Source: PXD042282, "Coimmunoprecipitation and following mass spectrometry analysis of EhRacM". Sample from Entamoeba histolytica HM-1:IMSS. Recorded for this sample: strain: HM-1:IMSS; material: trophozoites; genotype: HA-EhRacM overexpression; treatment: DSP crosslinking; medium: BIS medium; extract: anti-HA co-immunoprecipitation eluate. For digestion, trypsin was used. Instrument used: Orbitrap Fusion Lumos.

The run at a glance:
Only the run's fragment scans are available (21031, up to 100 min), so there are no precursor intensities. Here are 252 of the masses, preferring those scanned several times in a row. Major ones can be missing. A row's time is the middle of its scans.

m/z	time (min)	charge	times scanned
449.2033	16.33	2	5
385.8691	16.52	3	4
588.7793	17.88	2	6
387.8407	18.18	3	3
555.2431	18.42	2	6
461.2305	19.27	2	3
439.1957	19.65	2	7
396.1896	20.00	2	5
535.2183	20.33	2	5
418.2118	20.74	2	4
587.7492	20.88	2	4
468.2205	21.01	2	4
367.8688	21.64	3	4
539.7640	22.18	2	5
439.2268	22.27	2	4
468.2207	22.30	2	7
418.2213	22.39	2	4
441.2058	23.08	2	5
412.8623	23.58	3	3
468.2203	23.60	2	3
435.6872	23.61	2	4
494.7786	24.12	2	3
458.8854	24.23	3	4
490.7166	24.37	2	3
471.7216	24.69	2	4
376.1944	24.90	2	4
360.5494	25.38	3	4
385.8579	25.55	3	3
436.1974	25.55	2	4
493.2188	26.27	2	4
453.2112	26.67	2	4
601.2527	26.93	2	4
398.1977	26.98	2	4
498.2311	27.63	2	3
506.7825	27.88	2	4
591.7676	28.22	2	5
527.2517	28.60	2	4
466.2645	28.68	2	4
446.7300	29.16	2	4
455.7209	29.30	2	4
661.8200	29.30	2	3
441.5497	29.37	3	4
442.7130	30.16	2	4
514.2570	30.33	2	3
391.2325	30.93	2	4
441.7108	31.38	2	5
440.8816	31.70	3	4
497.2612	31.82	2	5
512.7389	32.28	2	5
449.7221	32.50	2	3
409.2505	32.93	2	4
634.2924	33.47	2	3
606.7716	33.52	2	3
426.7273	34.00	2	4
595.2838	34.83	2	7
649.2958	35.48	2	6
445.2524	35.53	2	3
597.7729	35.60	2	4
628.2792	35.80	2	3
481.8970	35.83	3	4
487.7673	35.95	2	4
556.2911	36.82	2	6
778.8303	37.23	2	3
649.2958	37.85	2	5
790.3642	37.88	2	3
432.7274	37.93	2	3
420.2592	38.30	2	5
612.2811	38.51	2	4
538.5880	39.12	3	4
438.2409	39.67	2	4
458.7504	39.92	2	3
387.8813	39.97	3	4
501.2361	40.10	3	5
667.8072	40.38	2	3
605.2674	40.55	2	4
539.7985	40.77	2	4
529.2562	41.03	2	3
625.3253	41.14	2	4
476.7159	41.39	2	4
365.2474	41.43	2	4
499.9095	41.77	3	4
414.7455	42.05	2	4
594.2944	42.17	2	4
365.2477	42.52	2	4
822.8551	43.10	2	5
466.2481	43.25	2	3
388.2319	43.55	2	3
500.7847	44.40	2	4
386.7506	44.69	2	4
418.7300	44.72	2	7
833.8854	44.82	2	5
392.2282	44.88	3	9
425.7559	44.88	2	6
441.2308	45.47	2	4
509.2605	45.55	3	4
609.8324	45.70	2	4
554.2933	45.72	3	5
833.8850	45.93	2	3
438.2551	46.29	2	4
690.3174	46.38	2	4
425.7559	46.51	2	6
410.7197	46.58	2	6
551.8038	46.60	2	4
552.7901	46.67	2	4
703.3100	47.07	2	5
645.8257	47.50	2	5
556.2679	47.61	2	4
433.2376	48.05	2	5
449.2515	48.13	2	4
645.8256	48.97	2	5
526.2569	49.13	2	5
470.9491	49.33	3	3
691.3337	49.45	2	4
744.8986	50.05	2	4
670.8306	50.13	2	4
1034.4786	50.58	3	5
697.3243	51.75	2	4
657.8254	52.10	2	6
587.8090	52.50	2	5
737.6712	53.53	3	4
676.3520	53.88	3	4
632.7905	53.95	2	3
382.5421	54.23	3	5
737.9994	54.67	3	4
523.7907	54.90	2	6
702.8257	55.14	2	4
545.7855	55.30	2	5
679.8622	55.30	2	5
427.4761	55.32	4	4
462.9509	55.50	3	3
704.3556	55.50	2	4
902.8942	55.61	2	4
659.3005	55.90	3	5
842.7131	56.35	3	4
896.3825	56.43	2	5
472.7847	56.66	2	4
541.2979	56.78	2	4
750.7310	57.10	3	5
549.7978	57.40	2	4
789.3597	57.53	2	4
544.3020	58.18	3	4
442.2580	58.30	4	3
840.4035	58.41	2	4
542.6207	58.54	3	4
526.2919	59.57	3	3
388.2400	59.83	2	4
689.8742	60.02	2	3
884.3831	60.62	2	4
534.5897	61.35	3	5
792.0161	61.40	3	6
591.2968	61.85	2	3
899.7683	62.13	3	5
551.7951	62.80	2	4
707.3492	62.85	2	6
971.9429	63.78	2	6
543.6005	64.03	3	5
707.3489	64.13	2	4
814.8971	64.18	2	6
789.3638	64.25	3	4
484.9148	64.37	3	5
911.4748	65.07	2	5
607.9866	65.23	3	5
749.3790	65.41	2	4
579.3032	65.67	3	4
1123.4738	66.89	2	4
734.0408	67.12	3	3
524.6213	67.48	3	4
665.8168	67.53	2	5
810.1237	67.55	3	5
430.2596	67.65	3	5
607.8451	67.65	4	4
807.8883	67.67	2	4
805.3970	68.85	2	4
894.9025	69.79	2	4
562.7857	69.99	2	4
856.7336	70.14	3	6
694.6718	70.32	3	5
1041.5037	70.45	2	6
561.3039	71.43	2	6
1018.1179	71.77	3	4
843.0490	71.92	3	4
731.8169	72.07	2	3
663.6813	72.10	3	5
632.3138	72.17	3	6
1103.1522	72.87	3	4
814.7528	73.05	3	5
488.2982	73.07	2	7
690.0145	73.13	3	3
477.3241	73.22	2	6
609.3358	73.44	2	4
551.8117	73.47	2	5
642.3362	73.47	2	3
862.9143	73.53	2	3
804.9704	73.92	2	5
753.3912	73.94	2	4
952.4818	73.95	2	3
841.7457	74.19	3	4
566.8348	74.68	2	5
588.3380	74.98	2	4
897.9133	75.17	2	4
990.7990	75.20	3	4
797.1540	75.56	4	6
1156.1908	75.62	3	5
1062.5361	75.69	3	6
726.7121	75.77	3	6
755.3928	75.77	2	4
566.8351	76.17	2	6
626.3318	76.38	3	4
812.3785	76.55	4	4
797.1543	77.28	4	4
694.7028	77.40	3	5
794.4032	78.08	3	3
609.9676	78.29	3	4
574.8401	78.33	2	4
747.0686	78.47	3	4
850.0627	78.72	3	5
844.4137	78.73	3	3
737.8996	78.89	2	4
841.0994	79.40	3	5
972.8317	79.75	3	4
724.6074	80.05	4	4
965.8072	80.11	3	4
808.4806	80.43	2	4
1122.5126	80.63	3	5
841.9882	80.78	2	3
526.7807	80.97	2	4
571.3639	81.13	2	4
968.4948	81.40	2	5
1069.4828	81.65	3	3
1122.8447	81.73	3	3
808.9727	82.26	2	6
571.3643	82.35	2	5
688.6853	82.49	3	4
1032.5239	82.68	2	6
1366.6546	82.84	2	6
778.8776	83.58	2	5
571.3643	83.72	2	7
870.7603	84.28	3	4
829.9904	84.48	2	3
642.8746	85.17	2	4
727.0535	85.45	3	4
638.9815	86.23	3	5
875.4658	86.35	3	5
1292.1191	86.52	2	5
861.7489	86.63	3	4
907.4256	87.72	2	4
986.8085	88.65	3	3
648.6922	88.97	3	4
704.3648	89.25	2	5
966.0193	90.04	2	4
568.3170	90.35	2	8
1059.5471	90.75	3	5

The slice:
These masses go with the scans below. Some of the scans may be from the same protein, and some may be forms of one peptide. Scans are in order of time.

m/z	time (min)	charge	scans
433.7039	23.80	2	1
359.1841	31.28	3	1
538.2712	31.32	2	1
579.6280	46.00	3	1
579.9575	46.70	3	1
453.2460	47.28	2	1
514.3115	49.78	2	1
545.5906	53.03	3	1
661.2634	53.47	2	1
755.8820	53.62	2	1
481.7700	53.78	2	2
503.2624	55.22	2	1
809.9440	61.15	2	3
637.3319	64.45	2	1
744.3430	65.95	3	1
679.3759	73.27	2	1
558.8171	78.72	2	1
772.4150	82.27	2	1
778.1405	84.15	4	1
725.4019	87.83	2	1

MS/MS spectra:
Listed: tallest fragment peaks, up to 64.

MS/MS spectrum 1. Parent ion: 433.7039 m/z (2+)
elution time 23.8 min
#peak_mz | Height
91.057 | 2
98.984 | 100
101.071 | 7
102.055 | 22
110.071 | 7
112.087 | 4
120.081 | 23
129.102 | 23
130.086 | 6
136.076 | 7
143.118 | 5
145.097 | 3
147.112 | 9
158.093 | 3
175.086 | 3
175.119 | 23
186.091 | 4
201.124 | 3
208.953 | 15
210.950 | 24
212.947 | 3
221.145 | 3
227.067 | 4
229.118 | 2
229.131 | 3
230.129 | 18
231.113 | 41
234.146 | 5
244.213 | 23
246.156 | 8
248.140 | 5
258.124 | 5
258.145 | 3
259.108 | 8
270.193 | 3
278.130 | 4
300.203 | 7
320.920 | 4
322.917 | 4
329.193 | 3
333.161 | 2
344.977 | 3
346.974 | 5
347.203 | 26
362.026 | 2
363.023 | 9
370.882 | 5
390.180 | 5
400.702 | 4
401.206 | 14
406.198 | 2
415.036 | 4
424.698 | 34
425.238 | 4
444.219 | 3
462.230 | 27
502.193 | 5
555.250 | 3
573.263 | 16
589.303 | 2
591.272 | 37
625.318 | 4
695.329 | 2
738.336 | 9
Top candidate: QFEDTAR - 0.99
Marked peaks:
- a(1), 101.071
- imm(E), 102.055
- imm(R-NH3), 112.087
- imm(F), 120.081
- y(1)-NH3, 158.093
- y(1), 175.119
- y(2)-NH3, 229.131
- y(2), 246.156
- a(2), 248.140
- b(2)-H2O, 258.124
- b(2)-NH3, 259.108
- y(3)-H2O, 329.193
- y(3), 347.203
- precursor-H2O++, 424.698
- y(4)-H2O, 444.219
- y(4), 462.230
- b(4)-H2O, 502.193
- y(5)-H2O, 573.263
- y(5), 591.272
- y(6), 738.336

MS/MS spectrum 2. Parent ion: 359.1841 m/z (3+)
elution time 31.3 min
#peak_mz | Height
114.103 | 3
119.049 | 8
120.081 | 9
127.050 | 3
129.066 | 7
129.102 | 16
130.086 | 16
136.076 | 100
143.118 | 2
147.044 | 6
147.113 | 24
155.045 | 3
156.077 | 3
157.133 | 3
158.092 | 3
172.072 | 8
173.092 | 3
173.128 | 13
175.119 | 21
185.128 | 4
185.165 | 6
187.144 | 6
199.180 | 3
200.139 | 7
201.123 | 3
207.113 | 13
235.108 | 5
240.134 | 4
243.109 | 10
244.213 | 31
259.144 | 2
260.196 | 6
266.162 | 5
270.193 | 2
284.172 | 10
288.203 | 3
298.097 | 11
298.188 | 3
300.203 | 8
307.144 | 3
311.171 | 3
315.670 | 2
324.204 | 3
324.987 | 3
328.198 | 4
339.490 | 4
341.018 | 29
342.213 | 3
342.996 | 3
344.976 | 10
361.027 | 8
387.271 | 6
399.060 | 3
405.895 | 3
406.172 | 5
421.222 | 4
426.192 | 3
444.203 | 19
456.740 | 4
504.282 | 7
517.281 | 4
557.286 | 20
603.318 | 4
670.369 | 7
Top candidate: YAGNIIC[Carbamidomethyl]HK - 0.99
Marked peaks:
- AG internal, 129.066
- y(1)-H2O, 129.102
- y(1)-NH3, 130.086
- imm(Y), 136.076
- y(1), 147.113
- GN internal, 172.072
- a(2), 207.113
- b(2), 235.108
- AGN internal, 243.109
- y(2)-H2O, 266.162
- y(2), 284.172
- C[Carbamidomethyl]H internal, 298.097
- b(4), 406.172
- y(7)++, 421.222
- y(3)-H2O, 426.192
- y(3), 444.203
- y(8)++, 456.740
- y(4), 557.286
- y(5), 670.369

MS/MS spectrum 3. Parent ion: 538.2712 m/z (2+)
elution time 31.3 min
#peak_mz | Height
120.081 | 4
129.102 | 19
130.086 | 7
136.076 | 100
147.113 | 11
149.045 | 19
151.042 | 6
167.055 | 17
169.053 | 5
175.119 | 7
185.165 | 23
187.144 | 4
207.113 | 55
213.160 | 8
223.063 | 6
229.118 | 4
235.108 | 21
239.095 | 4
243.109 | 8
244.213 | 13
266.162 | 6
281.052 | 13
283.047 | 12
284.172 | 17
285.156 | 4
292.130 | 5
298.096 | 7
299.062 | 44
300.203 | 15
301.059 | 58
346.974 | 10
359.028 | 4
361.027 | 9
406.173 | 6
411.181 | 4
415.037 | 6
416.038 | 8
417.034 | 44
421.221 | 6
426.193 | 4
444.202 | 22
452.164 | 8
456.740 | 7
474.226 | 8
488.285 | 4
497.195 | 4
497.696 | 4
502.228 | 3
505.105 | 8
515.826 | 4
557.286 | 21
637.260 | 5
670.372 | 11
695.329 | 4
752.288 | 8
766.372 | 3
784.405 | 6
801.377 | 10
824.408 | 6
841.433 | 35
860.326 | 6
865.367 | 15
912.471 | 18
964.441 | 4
Same neutral mass as scan 2, in a different charge state and at about the same time. Recurring here: scan 2's b(4), y(1), y(2), y(3), y(4), y(5), y(7)++ and y(8)++.
Top candidate: YAGNIIC[Carbamidomethyl]HK - 0.99
Marked peaks:
- y(1)-H2O, 129.102
- y(1)-NH3, 130.086
- imm(Y), 136.076
- y(1), 147.113
- a(2), 207.113
- b(2), 235.108
- AGN internal, 243.109
- y(2)-H2O, 266.162
- y(2), 284.172
- GNI internal, 285.156
- b(3), 292.130
- C[Carbamidomethyl]H internal, 298.096
- b(4), 406.173
- IC[Carbamidomethyl]H internal, 411.181
- y(7)++, 421.221
- y(3)-H2O, 426.193
- y(3), 444.202
- y(8)++, 456.740
- b(5)-NH3, 502.228
- y(4), 557.286
- y(5), 670.372
- y(7)-NH3, 824.408
- y(7), 841.433
- y(8), 912.471
Apparently also in the isolation window: IVIDM[Oxidation]NNDK, charge 2, m/z 539.27; its peaks: b(2) 213.160, y(5) 637.260, y(6) 752.288, y(7) 865.367, y(8) 964.441

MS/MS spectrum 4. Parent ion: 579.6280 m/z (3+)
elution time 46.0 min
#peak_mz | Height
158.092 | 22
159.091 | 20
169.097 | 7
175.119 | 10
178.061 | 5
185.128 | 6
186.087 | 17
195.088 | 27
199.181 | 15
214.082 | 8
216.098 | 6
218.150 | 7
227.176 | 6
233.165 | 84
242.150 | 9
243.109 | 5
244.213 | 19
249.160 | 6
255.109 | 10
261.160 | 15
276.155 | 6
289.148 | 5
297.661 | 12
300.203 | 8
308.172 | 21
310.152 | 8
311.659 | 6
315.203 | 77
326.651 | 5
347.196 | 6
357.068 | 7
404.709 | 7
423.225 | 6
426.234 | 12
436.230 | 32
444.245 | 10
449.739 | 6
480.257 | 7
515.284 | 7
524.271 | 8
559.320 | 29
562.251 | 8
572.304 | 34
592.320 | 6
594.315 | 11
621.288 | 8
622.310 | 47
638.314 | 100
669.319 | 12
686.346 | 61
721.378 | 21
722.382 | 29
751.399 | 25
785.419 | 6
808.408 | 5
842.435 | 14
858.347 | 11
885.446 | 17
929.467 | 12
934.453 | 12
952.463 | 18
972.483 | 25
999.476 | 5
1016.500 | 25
Top candidate: GHIQWVSSGVNGAEPAK - 0.99
Marked peaks:
- imm(W), 159.091
- PA internal, 169.097
- b(2), 195.088
- y(2), 218.150
- IQ internal, 242.150
- NGA internal, 243.109
- b(3), 308.172
- b(5)++, 311.659
- y(3), 315.203
- b(7)++, 404.709
- y(4)-H2O, 426.234
- b(4), 436.230
- y(4), 444.245
- y(5), 515.284
- y(6), 572.304
- a(5), 594.315
- b(5), 622.310
- b(13)-H2O++, 638.314
- y(7)-NH3, 669.319
- y(7), 686.346
- b(6), 721.378
- y(8), 785.419
- b(7), 808.408
- y(9), 842.435
- y(10), 929.467
- b(9)-H2O, 934.453
- b(9), 952.463
- y(11)-NH3, 999.476
- y(11), 1016.500

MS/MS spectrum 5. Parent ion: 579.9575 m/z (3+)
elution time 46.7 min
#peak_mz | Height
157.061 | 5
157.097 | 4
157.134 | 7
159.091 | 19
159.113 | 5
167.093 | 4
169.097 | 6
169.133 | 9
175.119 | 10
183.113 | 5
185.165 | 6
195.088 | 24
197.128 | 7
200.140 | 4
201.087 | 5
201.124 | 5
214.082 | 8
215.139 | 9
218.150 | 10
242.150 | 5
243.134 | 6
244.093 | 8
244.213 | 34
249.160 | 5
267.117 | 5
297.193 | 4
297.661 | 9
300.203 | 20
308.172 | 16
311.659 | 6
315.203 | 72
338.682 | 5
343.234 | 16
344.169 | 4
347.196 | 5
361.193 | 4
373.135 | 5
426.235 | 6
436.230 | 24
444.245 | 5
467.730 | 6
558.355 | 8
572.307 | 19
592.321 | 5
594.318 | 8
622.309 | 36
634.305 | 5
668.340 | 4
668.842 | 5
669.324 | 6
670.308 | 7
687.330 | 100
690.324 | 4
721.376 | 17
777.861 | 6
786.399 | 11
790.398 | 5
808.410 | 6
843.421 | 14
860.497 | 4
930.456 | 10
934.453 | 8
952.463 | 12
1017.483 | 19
Against scan 4, this peptide measures about 0.99 Da heavier. The peaks in common include scan 4's b(5)++, b(6), b(7), b(9), y(2), y(3), y(4) and y(6). Moved by the same mass: that scan's y(7) to 687.330, y(8) to 786.399, y(9) to 843.421, y(10) to 930.456, y(11) to 1017.483.
Top candidate: GHIQWVSSGVN[Deamidated]GAEPAK - 0.99
Marked peaks:
- GV internal, 157.097
- imm(W), 159.091
- a(2), 167.093
- PA internal, 169.097
- b(2), 195.088
- y(2)-H2O, 200.140
- AE internal, 201.087
- y(2)-NH3, 201.124
- y(2), 218.150
- IQ internal, 242.150
- N[Deamidated]GA internal, 244.093
- y(3)-H2O, 297.193
- b(3), 308.172
- b(5)++, 311.659
- y(3), 315.203
- y(7)++, 344.169
- b(6)++, 361.193
- N[Deamidated]GAE internal, 373.135
- y(4)-H2O, 426.235
- b(4), 436.230
- y(4), 444.245
- b(9)-H2O++, 467.730
- y(6), 572.307
- a(5), 594.318
- b(5), 622.309
- y(7)-H2O, 669.324
- y(7)-NH3, 670.308
- y(7), 687.330
- b(6), 721.376
- y(8), 786.399
- b(7)-H2O, 790.398
- b(7), 808.410
- y(9), 843.421
- y(10), 930.456
- b(9)-H2O, 934.453
- b(9), 952.463
- y(11), 1017.483

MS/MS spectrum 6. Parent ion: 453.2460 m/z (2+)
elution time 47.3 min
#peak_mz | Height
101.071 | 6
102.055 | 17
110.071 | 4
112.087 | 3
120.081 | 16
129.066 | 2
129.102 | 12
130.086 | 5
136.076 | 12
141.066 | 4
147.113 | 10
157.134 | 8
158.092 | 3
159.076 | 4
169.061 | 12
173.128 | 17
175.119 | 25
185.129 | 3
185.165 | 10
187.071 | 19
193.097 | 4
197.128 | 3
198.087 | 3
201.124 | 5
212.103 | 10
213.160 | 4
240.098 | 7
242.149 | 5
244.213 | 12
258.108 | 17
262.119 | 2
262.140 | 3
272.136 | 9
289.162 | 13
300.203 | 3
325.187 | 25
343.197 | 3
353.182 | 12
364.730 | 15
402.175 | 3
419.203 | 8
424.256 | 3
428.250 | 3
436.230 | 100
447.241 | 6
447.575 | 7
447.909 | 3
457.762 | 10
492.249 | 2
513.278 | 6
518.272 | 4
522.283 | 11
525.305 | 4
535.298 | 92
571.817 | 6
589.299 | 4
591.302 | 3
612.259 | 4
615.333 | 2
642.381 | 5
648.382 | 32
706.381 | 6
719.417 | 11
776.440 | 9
Top candidate: EGALVFNR - 0.99
Marked peaks:
- GA-CO internal, 101.071
- a(1), 102.055
- imm(R-NH3), 112.087
- imm(F), 120.081
- GA internal, 129.066
- AL-CO internal, 157.134
- y(1)-NH3, 158.092
- a(2), 159.076
- b(2)-H2O, 169.061
- y(1), 175.119
- AL internal, 185.129
- LV-CO internal, 185.165
- b(2), 187.071
- LV internal, 213.160
- b(3)-H2O, 240.098
- GAL internal, 242.149
- b(3), 258.108
- FN internal, 262.119
- y(2)-NH3, 272.136
- y(2), 289.162
- b(4)-H2O, 353.182
- y(3)-NH3, 419.203
- y(3), 436.230
- y(4)-NH3, 518.272
- y(4), 535.298
- y(5), 648.382
- y(6), 719.417
- y(7), 776.440

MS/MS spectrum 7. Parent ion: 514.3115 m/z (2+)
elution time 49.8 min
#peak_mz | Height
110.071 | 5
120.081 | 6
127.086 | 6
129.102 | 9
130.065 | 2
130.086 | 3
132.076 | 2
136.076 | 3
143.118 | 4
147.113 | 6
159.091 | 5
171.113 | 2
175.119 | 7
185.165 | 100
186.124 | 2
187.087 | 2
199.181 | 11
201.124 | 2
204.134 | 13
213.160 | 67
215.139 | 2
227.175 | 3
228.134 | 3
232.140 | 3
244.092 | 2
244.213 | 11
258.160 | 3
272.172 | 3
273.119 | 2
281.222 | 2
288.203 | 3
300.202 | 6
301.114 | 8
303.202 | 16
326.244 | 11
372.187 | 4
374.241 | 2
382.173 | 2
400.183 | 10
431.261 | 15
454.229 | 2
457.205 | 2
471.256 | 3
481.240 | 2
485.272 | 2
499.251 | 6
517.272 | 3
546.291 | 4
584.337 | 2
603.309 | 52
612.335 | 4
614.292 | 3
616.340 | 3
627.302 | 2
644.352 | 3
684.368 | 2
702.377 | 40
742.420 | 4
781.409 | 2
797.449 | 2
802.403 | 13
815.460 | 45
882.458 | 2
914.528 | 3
Top candidate: LVIVGDGAVGK - 0.99
Marked peaks:
- y(1)-H2O, 129.102
- y(1)-NH3, 130.086
- AV-CO internal, 143.118
- y(1), 147.113
- AV internal, 171.113
- a(2), 185.165
- y(2)-H2O, 186.124
- y(2), 204.134
- b(2), 213.160
- GAV internal, 228.134
- DGA internal, 244.092
- GDGA internal, 301.114
- y(3), 303.202
- b(3), 326.244
- y(4), 374.241
- y(5), 431.261
- y(6), 546.291
- y(7), 603.309
- y(8)-H2O, 684.368
- y(8), 702.377
- y(9)-H2O, 797.449
- y(9), 815.460
- y(10), 914.528

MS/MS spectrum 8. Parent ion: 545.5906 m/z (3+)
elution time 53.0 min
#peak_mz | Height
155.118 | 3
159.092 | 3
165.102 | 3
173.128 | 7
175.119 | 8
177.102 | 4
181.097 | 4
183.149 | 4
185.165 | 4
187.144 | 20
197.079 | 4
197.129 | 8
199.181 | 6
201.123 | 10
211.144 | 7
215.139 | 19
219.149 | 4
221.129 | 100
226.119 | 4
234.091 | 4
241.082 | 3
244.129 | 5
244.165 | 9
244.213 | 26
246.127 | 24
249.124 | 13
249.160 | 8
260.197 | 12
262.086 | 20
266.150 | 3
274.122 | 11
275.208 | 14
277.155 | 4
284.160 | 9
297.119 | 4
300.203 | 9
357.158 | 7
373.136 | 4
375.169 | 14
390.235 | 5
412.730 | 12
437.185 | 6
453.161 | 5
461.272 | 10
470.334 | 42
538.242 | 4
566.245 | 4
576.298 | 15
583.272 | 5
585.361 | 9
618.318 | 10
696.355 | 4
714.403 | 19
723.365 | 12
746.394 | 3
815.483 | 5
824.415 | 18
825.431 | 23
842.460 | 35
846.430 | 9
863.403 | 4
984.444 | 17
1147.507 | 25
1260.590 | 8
Top candidate: ITC[Carbamidomethyl]LYC[Carbamidomethyl]TFDADKK - 0.99
Marked peaks:
- a(2), 187.144
- b(2)-H2O, 197.129
- b(2), 215.139
- y(2), 275.208
- b(3)-H2O, 357.158
- b(3), 375.169
- y(3), 390.235
- C[Carbamidomethyl]LY internal, 437.185
- y(4), 461.272
- y(5), 576.298
- y(6), 723.365
- y(7), 824.415
- y(8), 984.444
- y(9), 1147.507
- y(10), 1260.590
Apparently also in the isolation window: TFQEDPLIK, charge 2, m/z 545.79; its peaks: b(2) 249.124, y(2) 260.197, y(4) 470.334, y(5) 585.361, y(6) 714.403, y(7) 842.460

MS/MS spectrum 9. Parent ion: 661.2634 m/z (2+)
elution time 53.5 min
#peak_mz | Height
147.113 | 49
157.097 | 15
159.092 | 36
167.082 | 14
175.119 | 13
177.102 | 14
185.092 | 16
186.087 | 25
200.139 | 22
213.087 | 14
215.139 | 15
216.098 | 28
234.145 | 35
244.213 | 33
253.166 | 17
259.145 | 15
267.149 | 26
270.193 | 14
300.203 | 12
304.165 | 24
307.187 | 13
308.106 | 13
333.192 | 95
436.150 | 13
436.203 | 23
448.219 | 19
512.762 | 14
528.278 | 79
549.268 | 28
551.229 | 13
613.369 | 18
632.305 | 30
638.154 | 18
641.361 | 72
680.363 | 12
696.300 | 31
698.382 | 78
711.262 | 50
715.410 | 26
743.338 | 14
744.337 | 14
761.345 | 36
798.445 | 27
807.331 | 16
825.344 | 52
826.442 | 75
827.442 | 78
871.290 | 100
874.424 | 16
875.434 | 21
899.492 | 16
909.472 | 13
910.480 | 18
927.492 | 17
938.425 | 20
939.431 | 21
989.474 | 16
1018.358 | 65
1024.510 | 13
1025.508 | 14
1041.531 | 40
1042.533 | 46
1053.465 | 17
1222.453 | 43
Top candidate: VGFFC[Carbamidomethyl]C[Carbamidomethyl]DSDSK - 0.99
Marked peaks:
- y(1), 147.113
- b(2), 157.097
- y(2), 234.145
- b(3), 304.165
- y(7)++, 436.150
- y(4), 436.203
- y(5), 551.229
- y(6), 711.262
- y(7), 871.290
- y(8), 1018.358
- y(10), 1222.453
Apparently also in the isolation window: LREELGQTNIEM[Oxidation]TDWK, charge 3, m/z 660.32; its peaks: b(2) 270.193, y(2) 333.192, y(3) 448.219, b(4) 528.278, y(4) 549.268, b(5) 641.361, y(5) 696.300, b(6) 698.382, y(6) 825.344, b(7) 826.442, b(8) 927.492, y(7) 938.425, b(9) 1041.531

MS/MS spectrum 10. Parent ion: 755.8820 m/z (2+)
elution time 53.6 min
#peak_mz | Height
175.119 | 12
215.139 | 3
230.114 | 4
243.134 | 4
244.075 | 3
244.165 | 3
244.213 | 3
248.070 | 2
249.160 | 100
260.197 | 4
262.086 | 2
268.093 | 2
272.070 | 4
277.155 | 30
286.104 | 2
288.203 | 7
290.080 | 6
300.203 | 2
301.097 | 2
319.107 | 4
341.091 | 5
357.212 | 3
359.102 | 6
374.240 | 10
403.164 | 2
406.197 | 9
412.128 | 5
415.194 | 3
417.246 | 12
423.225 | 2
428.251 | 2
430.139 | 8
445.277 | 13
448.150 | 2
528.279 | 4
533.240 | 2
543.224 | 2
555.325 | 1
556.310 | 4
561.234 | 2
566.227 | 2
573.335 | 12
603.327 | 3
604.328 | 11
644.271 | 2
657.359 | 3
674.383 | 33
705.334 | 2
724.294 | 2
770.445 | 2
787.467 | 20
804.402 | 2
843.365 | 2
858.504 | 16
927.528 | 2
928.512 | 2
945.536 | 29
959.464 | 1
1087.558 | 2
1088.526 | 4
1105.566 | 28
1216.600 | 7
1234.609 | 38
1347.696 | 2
Top candidate: YIEC[Carbamidomethyl]SALTQANLK - 0.99
Marked peaks:
- LT internal, 215.139
- TQ internal, 230.114
- IE internal, 243.134
- C[Carbamidomethyl]S internal, 248.070
- a(2), 249.160
- y(2), 260.197
- EC[Carbamidomethyl]-CO internal, 262.086
- EC[Carbamidomethyl]-H2O internal, 272.070
- b(2), 277.155
- EC[Carbamidomethyl] internal, 290.080
- C[Carbamidomethyl]SA-H2O internal, 301.097
- C[Carbamidomethyl]SA internal, 319.107
- y(3)-NH3, 357.212
- y(3), 374.240
- IEC[Carbamidomethyl] internal, 403.164
- b(3), 406.197
- TQAN internal, 415.194
- y(4)-NH3, 428.251
- y(4), 445.277
- EC[Carbamidomethyl]SA internal, 448.150
- y(5)-NH3, 556.310
- b(4), 566.227
- y(5), 573.335
- y(6)-NH3, 657.359
- y(6), 674.383
- b(6), 724.294
- y(7)-NH3, 770.445
- y(7), 787.467
- y(8), 858.504
- y(9)-H2O, 927.528
- y(9)-NH3, 928.512
- y(9), 945.536
- y(10)-H2O, 1087.558
- y(10), 1105.566
- y(11)-H2O, 1216.600
- y(11), 1234.609
- y(12), 1347.696

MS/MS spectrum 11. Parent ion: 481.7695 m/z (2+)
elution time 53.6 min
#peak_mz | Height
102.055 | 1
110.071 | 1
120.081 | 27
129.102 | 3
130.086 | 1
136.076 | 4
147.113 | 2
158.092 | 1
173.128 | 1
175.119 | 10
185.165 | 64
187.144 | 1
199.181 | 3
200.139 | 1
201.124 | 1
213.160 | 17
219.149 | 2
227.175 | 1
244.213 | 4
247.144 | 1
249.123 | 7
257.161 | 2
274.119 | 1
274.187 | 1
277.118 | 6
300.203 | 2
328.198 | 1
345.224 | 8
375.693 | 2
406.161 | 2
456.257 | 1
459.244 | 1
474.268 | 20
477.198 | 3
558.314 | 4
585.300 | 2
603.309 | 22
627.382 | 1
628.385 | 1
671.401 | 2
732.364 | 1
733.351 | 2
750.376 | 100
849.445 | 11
Top candidate: LVFEEAVR - 0.99
Marked peaks:
- imm(E), 102.055
- imm(F), 120.081
- y(1)-NH3, 158.092
- y(1), 175.119
- a(2), 185.165
- b(2), 213.160
- VF-CO internal, 219.149
- VF internal, 247.144
- FE-CO internal, 249.123
- y(2)-NH3, 257.161
- y(2), 274.187
- FE internal, 277.118
- y(3)-NH3, 328.198
- y(3), 345.224
- y(6)++, 375.693
- FEE internal, 406.161
- y(4)-H2O, 456.257
- y(4), 474.268
- FEEA internal, 477.198
- y(5)-H2O, 585.300
- y(5), 603.309
- y(6)-H2O, 732.364
- y(6)-NH3, 733.351
- y(6), 750.376
- y(7), 849.445

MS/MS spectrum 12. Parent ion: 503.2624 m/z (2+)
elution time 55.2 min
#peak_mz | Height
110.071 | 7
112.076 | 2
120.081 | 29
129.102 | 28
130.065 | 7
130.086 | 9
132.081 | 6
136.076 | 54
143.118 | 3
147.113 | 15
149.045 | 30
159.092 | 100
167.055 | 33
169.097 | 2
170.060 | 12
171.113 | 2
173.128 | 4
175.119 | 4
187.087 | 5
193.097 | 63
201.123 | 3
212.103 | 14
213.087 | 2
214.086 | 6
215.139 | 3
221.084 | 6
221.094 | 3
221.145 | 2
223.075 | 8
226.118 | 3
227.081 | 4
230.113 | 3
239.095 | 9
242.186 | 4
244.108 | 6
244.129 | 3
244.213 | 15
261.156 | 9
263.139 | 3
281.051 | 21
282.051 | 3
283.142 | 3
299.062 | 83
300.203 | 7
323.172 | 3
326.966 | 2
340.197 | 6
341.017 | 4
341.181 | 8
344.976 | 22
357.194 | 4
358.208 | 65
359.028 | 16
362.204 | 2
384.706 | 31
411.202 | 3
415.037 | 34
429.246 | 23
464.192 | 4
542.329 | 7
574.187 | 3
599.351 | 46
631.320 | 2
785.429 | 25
Top candidate: GYWGLAPNK - 0.99
Marked peaks:
- y(1)-H2O, 129.102
- y(1)-NH3, 130.086
- imm(Y), 136.076
- GL-CO internal, 143.118
- y(1), 147.113
- imm(W), 159.092
- AP internal, 169.097
- GL internal, 171.113
- a(2), 193.097
- PN internal, 212.103
- b(2), 221.094
- WG internal, 244.108
- y(2)-NH3, 244.129
- y(2), 261.156
- APN internal, 283.142
- y(3)-H2O, 340.197
- y(3)-NH3, 341.181
- WGL internal, 357.194
- y(3), 358.208
- y(7)-NH3++, 384.706
- y(4), 429.246
- b(4), 464.192
- y(5), 542.329
- y(6), 599.351
- y(7), 785.429

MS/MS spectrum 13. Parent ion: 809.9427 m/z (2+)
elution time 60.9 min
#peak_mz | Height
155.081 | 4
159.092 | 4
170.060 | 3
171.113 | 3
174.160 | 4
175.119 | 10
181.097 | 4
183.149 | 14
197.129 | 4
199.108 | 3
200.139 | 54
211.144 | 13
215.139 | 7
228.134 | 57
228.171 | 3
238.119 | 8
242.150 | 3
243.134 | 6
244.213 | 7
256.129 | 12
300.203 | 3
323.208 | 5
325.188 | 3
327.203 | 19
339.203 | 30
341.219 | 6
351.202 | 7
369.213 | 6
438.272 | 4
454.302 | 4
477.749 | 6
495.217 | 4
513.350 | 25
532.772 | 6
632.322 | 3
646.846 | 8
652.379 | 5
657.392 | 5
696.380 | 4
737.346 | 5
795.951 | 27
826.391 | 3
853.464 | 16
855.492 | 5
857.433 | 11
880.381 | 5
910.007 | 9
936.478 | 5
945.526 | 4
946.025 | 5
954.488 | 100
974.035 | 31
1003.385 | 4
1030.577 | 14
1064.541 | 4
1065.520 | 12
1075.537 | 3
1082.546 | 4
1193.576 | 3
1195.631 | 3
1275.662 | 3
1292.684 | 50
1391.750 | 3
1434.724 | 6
Top candidate: NIVPIQPPQGDELAK - 0.99
Marked peaks:
- PI-CO internal, 183.149
- VP internal, 197.129
- a(2), 200.139
- PI internal, 211.144
- EL-CO internal, 215.139
- b(2), 228.134
- IQ internal, 242.150
- EL internal, 243.134
- b(3), 327.203
- PIQ internal, 339.203
- VPIQ internal, 438.272
- y(9)++, 477.749
- PPQGD internal, 495.217
- y(10)-H2O++, 532.772
- y(6), 632.322
- y(12)++, 646.846
- y(13)++, 696.380
- y(8), 857.433
- y(9)-H2O, 936.478
- y(9), 954.488
- y(10)-H2O, 1064.541
- y(10)-NH3, 1065.520
- y(10), 1082.546
- y(11), 1195.631
- y(12)-NH3, 1275.662
- y(12), 1292.684
- y(13), 1391.750

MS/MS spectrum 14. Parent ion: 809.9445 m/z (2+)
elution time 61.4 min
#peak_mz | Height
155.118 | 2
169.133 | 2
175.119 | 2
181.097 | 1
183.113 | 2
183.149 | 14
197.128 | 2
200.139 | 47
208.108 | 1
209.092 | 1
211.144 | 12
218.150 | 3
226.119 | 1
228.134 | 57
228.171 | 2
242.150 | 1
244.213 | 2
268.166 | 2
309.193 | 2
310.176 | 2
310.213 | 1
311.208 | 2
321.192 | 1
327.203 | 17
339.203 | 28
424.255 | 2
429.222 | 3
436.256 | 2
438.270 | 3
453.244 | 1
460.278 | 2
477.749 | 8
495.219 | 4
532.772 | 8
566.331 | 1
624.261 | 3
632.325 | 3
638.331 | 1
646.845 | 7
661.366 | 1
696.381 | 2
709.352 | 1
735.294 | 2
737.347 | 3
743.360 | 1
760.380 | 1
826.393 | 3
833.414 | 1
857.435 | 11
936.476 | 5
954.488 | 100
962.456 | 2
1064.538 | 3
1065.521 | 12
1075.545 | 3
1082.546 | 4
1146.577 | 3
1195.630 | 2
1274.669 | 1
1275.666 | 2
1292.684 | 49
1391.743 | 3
Same precursor as scan 13. Recurring here: scan 13's y(9), y(9)++, y(10), y(11), y(12), y(12)++, y(13) and y(13)++.
Top candidate: NIVPIQPPQGDELAK - 0.99
Marked peaks:
- VP-CO internal, 169.133
- PI-CO internal, 183.149
- VP internal, 197.128
- a(2), 200.139
- PI internal, 211.144
- y(2), 218.150
- QP internal, 226.119
- b(2), 228.134
- IQ internal, 242.150
- b(3)-H2O, 309.193
- b(3)-NH3, 310.176
- IVP internal, 310.213
- b(3), 327.203
- PIQ internal, 339.203
- b(4), 424.255
- y(8)++, 429.222
- PIQP internal, 436.256
- VPIQ internal, 438.270
- y(4), 460.278
- y(9)++, 477.749
- PPQGD internal, 495.219
- y(10)-H2O++, 532.772
- PPQGDE internal, 624.261
- y(6), 632.325
- y(12)-NH3++, 638.331
- y(12)++, 646.845
- PIQPPQ internal, 661.366
- y(13)++, 696.381
- y(7)-NH3, 743.360
- y(7), 760.380
- y(8), 857.435
- y(9)-H2O, 936.476
- y(9), 954.488
- y(10)-H2O, 1064.538
- y(10)-NH3, 1065.521
- y(10), 1082.546
- y(11), 1195.630
- y(12)-H2O, 1274.669
- y(12)-NH3, 1275.666
- y(12), 1292.684
- y(13), 1391.743

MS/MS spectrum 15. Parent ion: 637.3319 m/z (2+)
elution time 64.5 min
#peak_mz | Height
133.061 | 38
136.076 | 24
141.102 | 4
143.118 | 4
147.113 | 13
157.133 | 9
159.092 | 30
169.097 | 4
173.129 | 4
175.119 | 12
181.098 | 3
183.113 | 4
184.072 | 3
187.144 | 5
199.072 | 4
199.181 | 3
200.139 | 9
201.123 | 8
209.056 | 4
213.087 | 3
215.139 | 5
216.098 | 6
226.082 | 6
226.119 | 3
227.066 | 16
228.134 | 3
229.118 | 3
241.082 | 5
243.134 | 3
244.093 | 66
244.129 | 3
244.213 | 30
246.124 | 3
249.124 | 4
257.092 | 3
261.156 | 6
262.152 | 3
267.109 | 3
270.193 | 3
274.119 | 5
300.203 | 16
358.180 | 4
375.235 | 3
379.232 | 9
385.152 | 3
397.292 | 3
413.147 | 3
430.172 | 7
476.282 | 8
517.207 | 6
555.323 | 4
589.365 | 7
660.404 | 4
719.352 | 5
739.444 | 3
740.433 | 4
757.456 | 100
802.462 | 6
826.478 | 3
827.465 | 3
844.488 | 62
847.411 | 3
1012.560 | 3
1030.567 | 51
Top candidate: DQWSPALTLSR - 0.99
Marked peaks:
- PA-CO internal, 141.102
- imm(W), 159.092
- PA internal, 169.097
- LS-CO internal, 173.129
- y(1), 175.119
- LS-H2O internal, 183.113
- LT-CO internal, 187.144
- LS internal, 201.123
- LT internal, 215.139
- a(2), 216.098
- b(2)-H2O, 226.082
- b(2)-NH3, 227.066
- b(2), 244.093
- WS-CO internal, 246.124
- y(2), 262.152
- WS internal, 274.119
- y(3), 375.235
- y(7)++, 379.232
- b(3)-NH3, 413.147
- b(3), 430.172
- y(4), 476.282
- b(4), 517.207
- y(5), 589.365
- y(6), 660.404
- y(7)-H2O, 739.444
- y(7)-NH3, 740.433
- y(7), 757.456
- y(8)-H2O, 826.478
- y(8)-NH3, 827.465
- y(8), 844.488
- y(9)-H2O, 1012.560
- y(9), 1030.567

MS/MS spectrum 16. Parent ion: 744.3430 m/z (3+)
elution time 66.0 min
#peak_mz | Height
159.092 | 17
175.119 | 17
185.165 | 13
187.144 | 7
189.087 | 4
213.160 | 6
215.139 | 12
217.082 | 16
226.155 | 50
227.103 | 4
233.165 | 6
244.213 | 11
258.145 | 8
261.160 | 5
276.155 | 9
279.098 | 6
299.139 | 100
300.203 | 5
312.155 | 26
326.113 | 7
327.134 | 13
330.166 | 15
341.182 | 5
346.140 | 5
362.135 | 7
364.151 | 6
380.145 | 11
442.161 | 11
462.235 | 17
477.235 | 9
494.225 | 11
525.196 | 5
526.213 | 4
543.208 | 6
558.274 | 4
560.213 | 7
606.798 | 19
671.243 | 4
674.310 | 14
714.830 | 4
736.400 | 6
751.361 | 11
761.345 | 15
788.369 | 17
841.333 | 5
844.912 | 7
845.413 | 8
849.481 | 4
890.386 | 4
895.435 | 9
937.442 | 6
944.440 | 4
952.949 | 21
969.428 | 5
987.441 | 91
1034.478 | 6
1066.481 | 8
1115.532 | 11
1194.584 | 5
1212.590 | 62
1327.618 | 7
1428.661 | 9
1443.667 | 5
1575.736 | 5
Top candidate: YYDTLFTDPKPESPDWEK - 0.99
Marked peaks:
- imm(W), 159.092
- TL-CO internal, 187.144
- DT-CO internal, 189.087
- TL internal, 215.139
- DT internal, 217.082
- PK internal, 226.155
- PE internal, 227.103
- LF-CO internal, 233.165
- y(2)-H2O, 258.145
- LF internal, 261.160
- y(2), 276.155
- YD internal, 279.098
- a(2), 299.139
- DTL-H2O internal, 312.155
- b(2), 327.134
- DTL internal, 330.166
- DPK internal, 341.182
- FTD-H2O internal, 346.140
- YDT-H2O internal, 362.135
- FTD internal, 364.151
- YDT internal, 380.145
- b(3), 442.161
- y(3), 462.235
- DTLF internal, 477.235
- y(8)++, 494.225
- b(4)-H2O, 525.196
- PESPD internal, 526.213
- b(4), 543.208
- y(9)++, 558.274
- y(10)++, 606.798
- y(5), 674.310
- y(12)++, 714.830
- y(6), 761.345
- y(13)++, 788.369
- y(14)++, 844.912
- y(14)++ iso1, 845.413
- y(7), 890.386
- y(15)++, 895.435
- y(16)-NH3++, 944.440
- y(16)++, 952.949
- y(8)-H2O, 969.428
- y(8), 987.441
- y(17)++, 1034.478
- y(9), 1115.532
- y(10)-H2O, 1194.584
- y(10), 1212.590
- y(11), 1327.618
- y(12), 1428.661
- y(13), 1575.736

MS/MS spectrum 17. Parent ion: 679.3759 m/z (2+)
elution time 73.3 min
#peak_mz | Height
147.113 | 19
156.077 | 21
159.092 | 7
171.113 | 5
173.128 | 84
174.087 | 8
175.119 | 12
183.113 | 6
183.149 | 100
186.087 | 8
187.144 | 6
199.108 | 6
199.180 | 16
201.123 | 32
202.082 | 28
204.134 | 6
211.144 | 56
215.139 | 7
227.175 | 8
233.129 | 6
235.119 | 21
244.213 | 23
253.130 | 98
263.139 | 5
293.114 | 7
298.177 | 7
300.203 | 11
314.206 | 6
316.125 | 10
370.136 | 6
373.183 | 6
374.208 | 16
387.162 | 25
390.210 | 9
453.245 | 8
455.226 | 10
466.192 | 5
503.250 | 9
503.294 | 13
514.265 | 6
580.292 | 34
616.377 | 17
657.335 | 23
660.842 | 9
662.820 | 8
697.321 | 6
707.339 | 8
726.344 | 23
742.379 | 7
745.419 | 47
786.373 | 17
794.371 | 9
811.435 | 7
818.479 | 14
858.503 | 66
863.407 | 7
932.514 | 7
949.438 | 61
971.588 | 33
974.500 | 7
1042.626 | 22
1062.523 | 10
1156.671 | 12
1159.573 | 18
Top candidate: NSNALIELINTR - 0.99
Marked peaks:
- a(2), 174.087
- y(1), 175.119
- b(2), 202.082
- b(3), 316.125
- b(4)-NH3, 370.136
- y(3)-NH3, 373.183
- b(4), 387.162
- y(3), 390.210
- y(4), 503.294
- y(5), 616.377
- b(7), 742.379
- y(6), 745.419
- y(7), 858.503
- y(8), 971.588
- y(9), 1042.626
- y(10), 1156.671

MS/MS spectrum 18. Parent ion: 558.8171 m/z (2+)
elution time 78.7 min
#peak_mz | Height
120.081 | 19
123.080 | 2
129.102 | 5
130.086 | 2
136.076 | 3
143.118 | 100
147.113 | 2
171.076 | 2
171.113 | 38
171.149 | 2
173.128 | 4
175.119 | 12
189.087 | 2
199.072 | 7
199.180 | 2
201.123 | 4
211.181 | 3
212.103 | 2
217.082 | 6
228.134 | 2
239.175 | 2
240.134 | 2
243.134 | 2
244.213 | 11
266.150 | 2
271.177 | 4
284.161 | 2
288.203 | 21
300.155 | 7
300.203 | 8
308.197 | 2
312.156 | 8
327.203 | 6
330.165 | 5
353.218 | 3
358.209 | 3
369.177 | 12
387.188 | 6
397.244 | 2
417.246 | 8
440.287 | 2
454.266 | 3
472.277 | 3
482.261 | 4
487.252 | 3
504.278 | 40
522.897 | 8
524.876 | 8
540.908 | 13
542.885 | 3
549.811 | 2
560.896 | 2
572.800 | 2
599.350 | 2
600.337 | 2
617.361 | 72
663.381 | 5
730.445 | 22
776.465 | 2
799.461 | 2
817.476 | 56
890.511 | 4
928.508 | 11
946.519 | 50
Top candidate: GIESILSELR - 0.99
Marked peaks:
- a(2), 143.118
- b(2), 171.113
- SI-CO internal, 173.128
- y(1), 175.119
- ES-CO internal, 189.087
- ES-H2O internal, 199.072
- SI internal, 201.123
- ES internal, 217.082
- IE internal, 243.134
- y(2)-NH3, 271.177
- y(2), 288.203
- b(3), 300.155
- IES-H2O internal, 312.156
- IES internal, 330.165
- b(4)-H2O, 369.177
- b(4), 387.188
- y(3), 417.246
- b(5)-H2O, 482.261
- y(4)-NH3, 487.252
- y(4), 504.278
- precursor-H2O++, 549.811
- y(5)-H2O, 599.350
- y(5)-NH3, 600.337
- y(5), 617.361
- y(6), 730.445
- y(7)-H2O, 799.461
- y(7), 817.476
- y(8)-H2O, 928.508
- y(8), 946.519

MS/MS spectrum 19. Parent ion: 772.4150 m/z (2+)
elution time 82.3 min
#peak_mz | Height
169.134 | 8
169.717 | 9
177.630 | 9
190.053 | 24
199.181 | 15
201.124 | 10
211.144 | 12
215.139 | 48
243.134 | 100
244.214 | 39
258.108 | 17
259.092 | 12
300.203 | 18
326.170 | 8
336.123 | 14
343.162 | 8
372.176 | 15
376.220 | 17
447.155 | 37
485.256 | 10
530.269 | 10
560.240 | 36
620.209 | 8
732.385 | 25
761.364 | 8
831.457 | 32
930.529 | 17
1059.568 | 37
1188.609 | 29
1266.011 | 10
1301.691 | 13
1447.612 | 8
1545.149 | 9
Top candidate: LEIEEVVNELTQK - 0.99
Marked peaks:
- a(2), 215.139
- b(2), 243.134
- EE internal, 259.092
- VNE internal, 343.162
- EIE internal, 372.176
- y(3), 376.220
- b(4), 485.256
- y(6), 732.385
- y(7), 831.457
- y(8), 930.529
- y(9), 1059.568
- y(10), 1188.609
- y(11), 1301.691

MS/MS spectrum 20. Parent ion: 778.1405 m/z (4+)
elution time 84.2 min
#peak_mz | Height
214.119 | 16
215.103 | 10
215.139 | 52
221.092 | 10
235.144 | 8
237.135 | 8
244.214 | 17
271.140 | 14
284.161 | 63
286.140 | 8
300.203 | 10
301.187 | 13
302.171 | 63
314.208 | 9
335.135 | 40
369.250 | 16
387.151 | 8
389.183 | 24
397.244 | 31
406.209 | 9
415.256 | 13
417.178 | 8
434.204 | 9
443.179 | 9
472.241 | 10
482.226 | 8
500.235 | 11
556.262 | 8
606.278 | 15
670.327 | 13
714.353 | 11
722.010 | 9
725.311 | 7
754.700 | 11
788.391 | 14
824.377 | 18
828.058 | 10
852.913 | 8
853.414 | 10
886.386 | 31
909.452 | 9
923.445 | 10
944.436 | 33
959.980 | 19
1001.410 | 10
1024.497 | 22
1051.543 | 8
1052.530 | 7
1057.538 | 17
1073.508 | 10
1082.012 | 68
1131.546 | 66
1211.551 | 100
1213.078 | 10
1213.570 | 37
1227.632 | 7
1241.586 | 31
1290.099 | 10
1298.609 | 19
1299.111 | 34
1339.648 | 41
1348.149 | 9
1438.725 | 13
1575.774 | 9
Top candidate: SLTIVNGYVDETLEHVKPLDC[Carbamidomethyl]FQFER - 0.99
Marked peaks:
- VN internal, 214.119
- LT internal, 215.139
- GY internal, 221.092
- HV internal, 237.135
- VNG internal, 271.140
- b(3)-H2O, 284.161
- b(3), 302.171
- TIV internal, 314.208
- NGY internal, 335.135
- b(4)-H2O, 397.244
- b(4), 415.256
- y(3)-NH3, 434.204
- y(9)++, 606.278
- y(10)++, 670.327
- y(18)+++, 754.700
- y(12)++, 788.391
- y(20)+++, 828.058
- y(13)++, 852.913
- y(13)++ iso1, 853.414
- y(6), 886.386
- y(14)++, 909.452
- y(15)++, 959.980
- y(7), 1001.410
- y(16)++, 1024.497
- y(17)-NH3++, 1073.508
- y(17)++, 1082.012
- y(18)++, 1131.546
- y(9), 1211.551
- y(19)++, 1213.078
- y(20)++, 1241.586
- y(21)-NH3++, 1290.099
- y(21)++, 1298.609
- y(21)++ iso1, 1299.111
- y(10), 1339.648
- y(22)++, 1348.149
- y(11), 1438.725
- y(12), 1575.774
Apparently also in the isolation window: DVDGLIAEYVDYGK, charge 2, m/z 778.88; its peaks: b(2) 215.103, b(4) 387.151, y(4) 482.226, b(5) 500.235, y(8) 944.436, y(11) 1227.632

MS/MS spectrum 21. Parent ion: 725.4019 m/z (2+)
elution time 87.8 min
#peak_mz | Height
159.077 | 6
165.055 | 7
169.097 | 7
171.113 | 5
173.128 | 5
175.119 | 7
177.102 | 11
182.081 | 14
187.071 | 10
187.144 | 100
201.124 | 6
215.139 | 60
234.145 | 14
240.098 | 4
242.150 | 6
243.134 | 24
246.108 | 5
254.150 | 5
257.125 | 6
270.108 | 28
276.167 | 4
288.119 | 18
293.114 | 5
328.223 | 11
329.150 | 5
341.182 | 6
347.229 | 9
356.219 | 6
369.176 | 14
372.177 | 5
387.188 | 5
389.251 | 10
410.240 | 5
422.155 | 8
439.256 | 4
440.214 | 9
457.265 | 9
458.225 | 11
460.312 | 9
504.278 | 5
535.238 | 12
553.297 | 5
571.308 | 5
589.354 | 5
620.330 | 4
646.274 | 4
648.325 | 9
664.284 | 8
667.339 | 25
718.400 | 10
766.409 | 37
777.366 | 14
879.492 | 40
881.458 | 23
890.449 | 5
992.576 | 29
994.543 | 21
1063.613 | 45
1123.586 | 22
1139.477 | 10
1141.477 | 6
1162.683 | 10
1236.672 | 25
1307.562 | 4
Top candidate: DATVALLVYDITR - 0.99
Marked peaks:
- a(2), 159.077
- y(1), 175.119
- b(2), 187.071
- b(3)-H2O, 270.108
- y(2), 276.167
- b(3), 288.119
- b(4)-H2O, 369.176
- b(4), 387.188
- y(3), 389.251
- b(5)-H2O, 440.214
- b(5), 458.225
- y(4), 504.278
- b(6)-H2O, 553.297
- b(6), 571.308
- y(5), 667.339
- y(6), 766.409
- y(7), 879.492
- y(8), 992.576
- y(9), 1063.613
- y(10), 1162.683
Apparently also in the isolation window: TIIEIYEELISK, charge 2, m/z 725.91; its peaks: b(2) 215.139, y(2) 234.145, b(3) 328.223, y(3) 347.229, b(4) 457.265, y(4) 460.312, y(5) 589.354, y(6) 718.400, y(7) 881.458, y(8) 994.543, y(9) 1123.586, y(10) 1236.672

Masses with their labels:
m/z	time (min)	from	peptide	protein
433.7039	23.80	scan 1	QFEDTAR	Ubiquitin-conjugating enzyme family protein (C4M5T2)
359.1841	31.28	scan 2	YAGNIIC[Carbamidomethyl]HK	glutamine--tRNA ligase (C4M1P6)
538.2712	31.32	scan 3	YAGNIIC[Carbamidomethyl]HK	glutamine--tRNA ligase (C4M1P6)
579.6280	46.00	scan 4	GHIQWVSSGVNGAEPAK	glutamine--tRNA ligase (C4M1P6)
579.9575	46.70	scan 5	GHIQWVSSGVN[Deamidated]GAEPAK	glutamine--tRNA ligase (C4M1P6)
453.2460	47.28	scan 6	EGALVFNR	glutamine--tRNA ligase (C4M1P6)
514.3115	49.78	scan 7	LVIVGDGAVGK	RACG
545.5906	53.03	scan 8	ITC[Carbamidomethyl]LYC[Carbamidomethyl]TFDADKK	glutamine--tRNA ligase (C4M1P6)
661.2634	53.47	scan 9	VGFFC[Carbamidomethyl]C[Carbamidomethyl]DSDSK	glutamine--tRNA ligase (C4M1P6)
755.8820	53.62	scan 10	YIEC[Carbamidomethyl]SALTQANLK	RACG
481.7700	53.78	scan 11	LVFEEAVR	RACG
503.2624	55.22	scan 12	GYWGLAPNK	glutamine--tRNA ligase (C4M1P6)
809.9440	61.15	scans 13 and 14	NIVPIQPPQGDELAK	RACG
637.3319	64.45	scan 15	DQWSPALTLSR	Ubiquitin-conjugating enzyme family protein (C4M5T2)
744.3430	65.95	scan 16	YYDTLFTDPKPESPDWEK	glutamine--tRNA ligase (C4M1P6)
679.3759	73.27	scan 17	NSNALIELINTR	Conserved oligomeric Golgi complex subunit 2 (C4LZD8)
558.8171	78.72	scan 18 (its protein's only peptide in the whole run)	GIESILSELR	Uncharacterized protein (C4LY17) (rests on one peptide)
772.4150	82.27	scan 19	LEIEEVVNELTQK	Conserved oligomeric Golgi complex subunit 2 (C4LZD8)
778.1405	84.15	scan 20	SLTIVNGYVDETLEHVKPLDC[Carbamidomethyl]FQFER	glutamine--tRNA ligase (C4M1P6)
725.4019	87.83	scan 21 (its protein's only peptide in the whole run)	DATVALLVYDITR	Rab family GTPase (A0A8U0WPS1) (rests on one peptide)

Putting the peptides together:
- Scans 1 and 15: 2 peptides of Ubiquitin-conjugating enzyme family protein (EHI_070750, C4M5T2). These scans cover residues 91-101 and 133-139 of its 148 residues.
- Scans 2, 3, 4, 5, 6, 8, 9, 12, 16 and 20: 8 peptides of glutamine--tRNA ligase (EHI_062700, C4M1P6). These scans cover residues 604-612, 618-626, 635-647, 652-668, 673-690 and 696-740 of its 753 residues.
- Scans 7, 10, 11, 13 and 14: 4 peptides of Rho-related protein racG (RACG, O76321). These scans cover residues 6-16, 133-147 and 154-174 of its 199 residues.
- Scans 17 and 19: 2 peptides of Conserved oligomeric Golgi complex subunit 2 (EHI_137750, C4LZD8). These scans cover residues 48-59 and 100-112 of its 227 residues.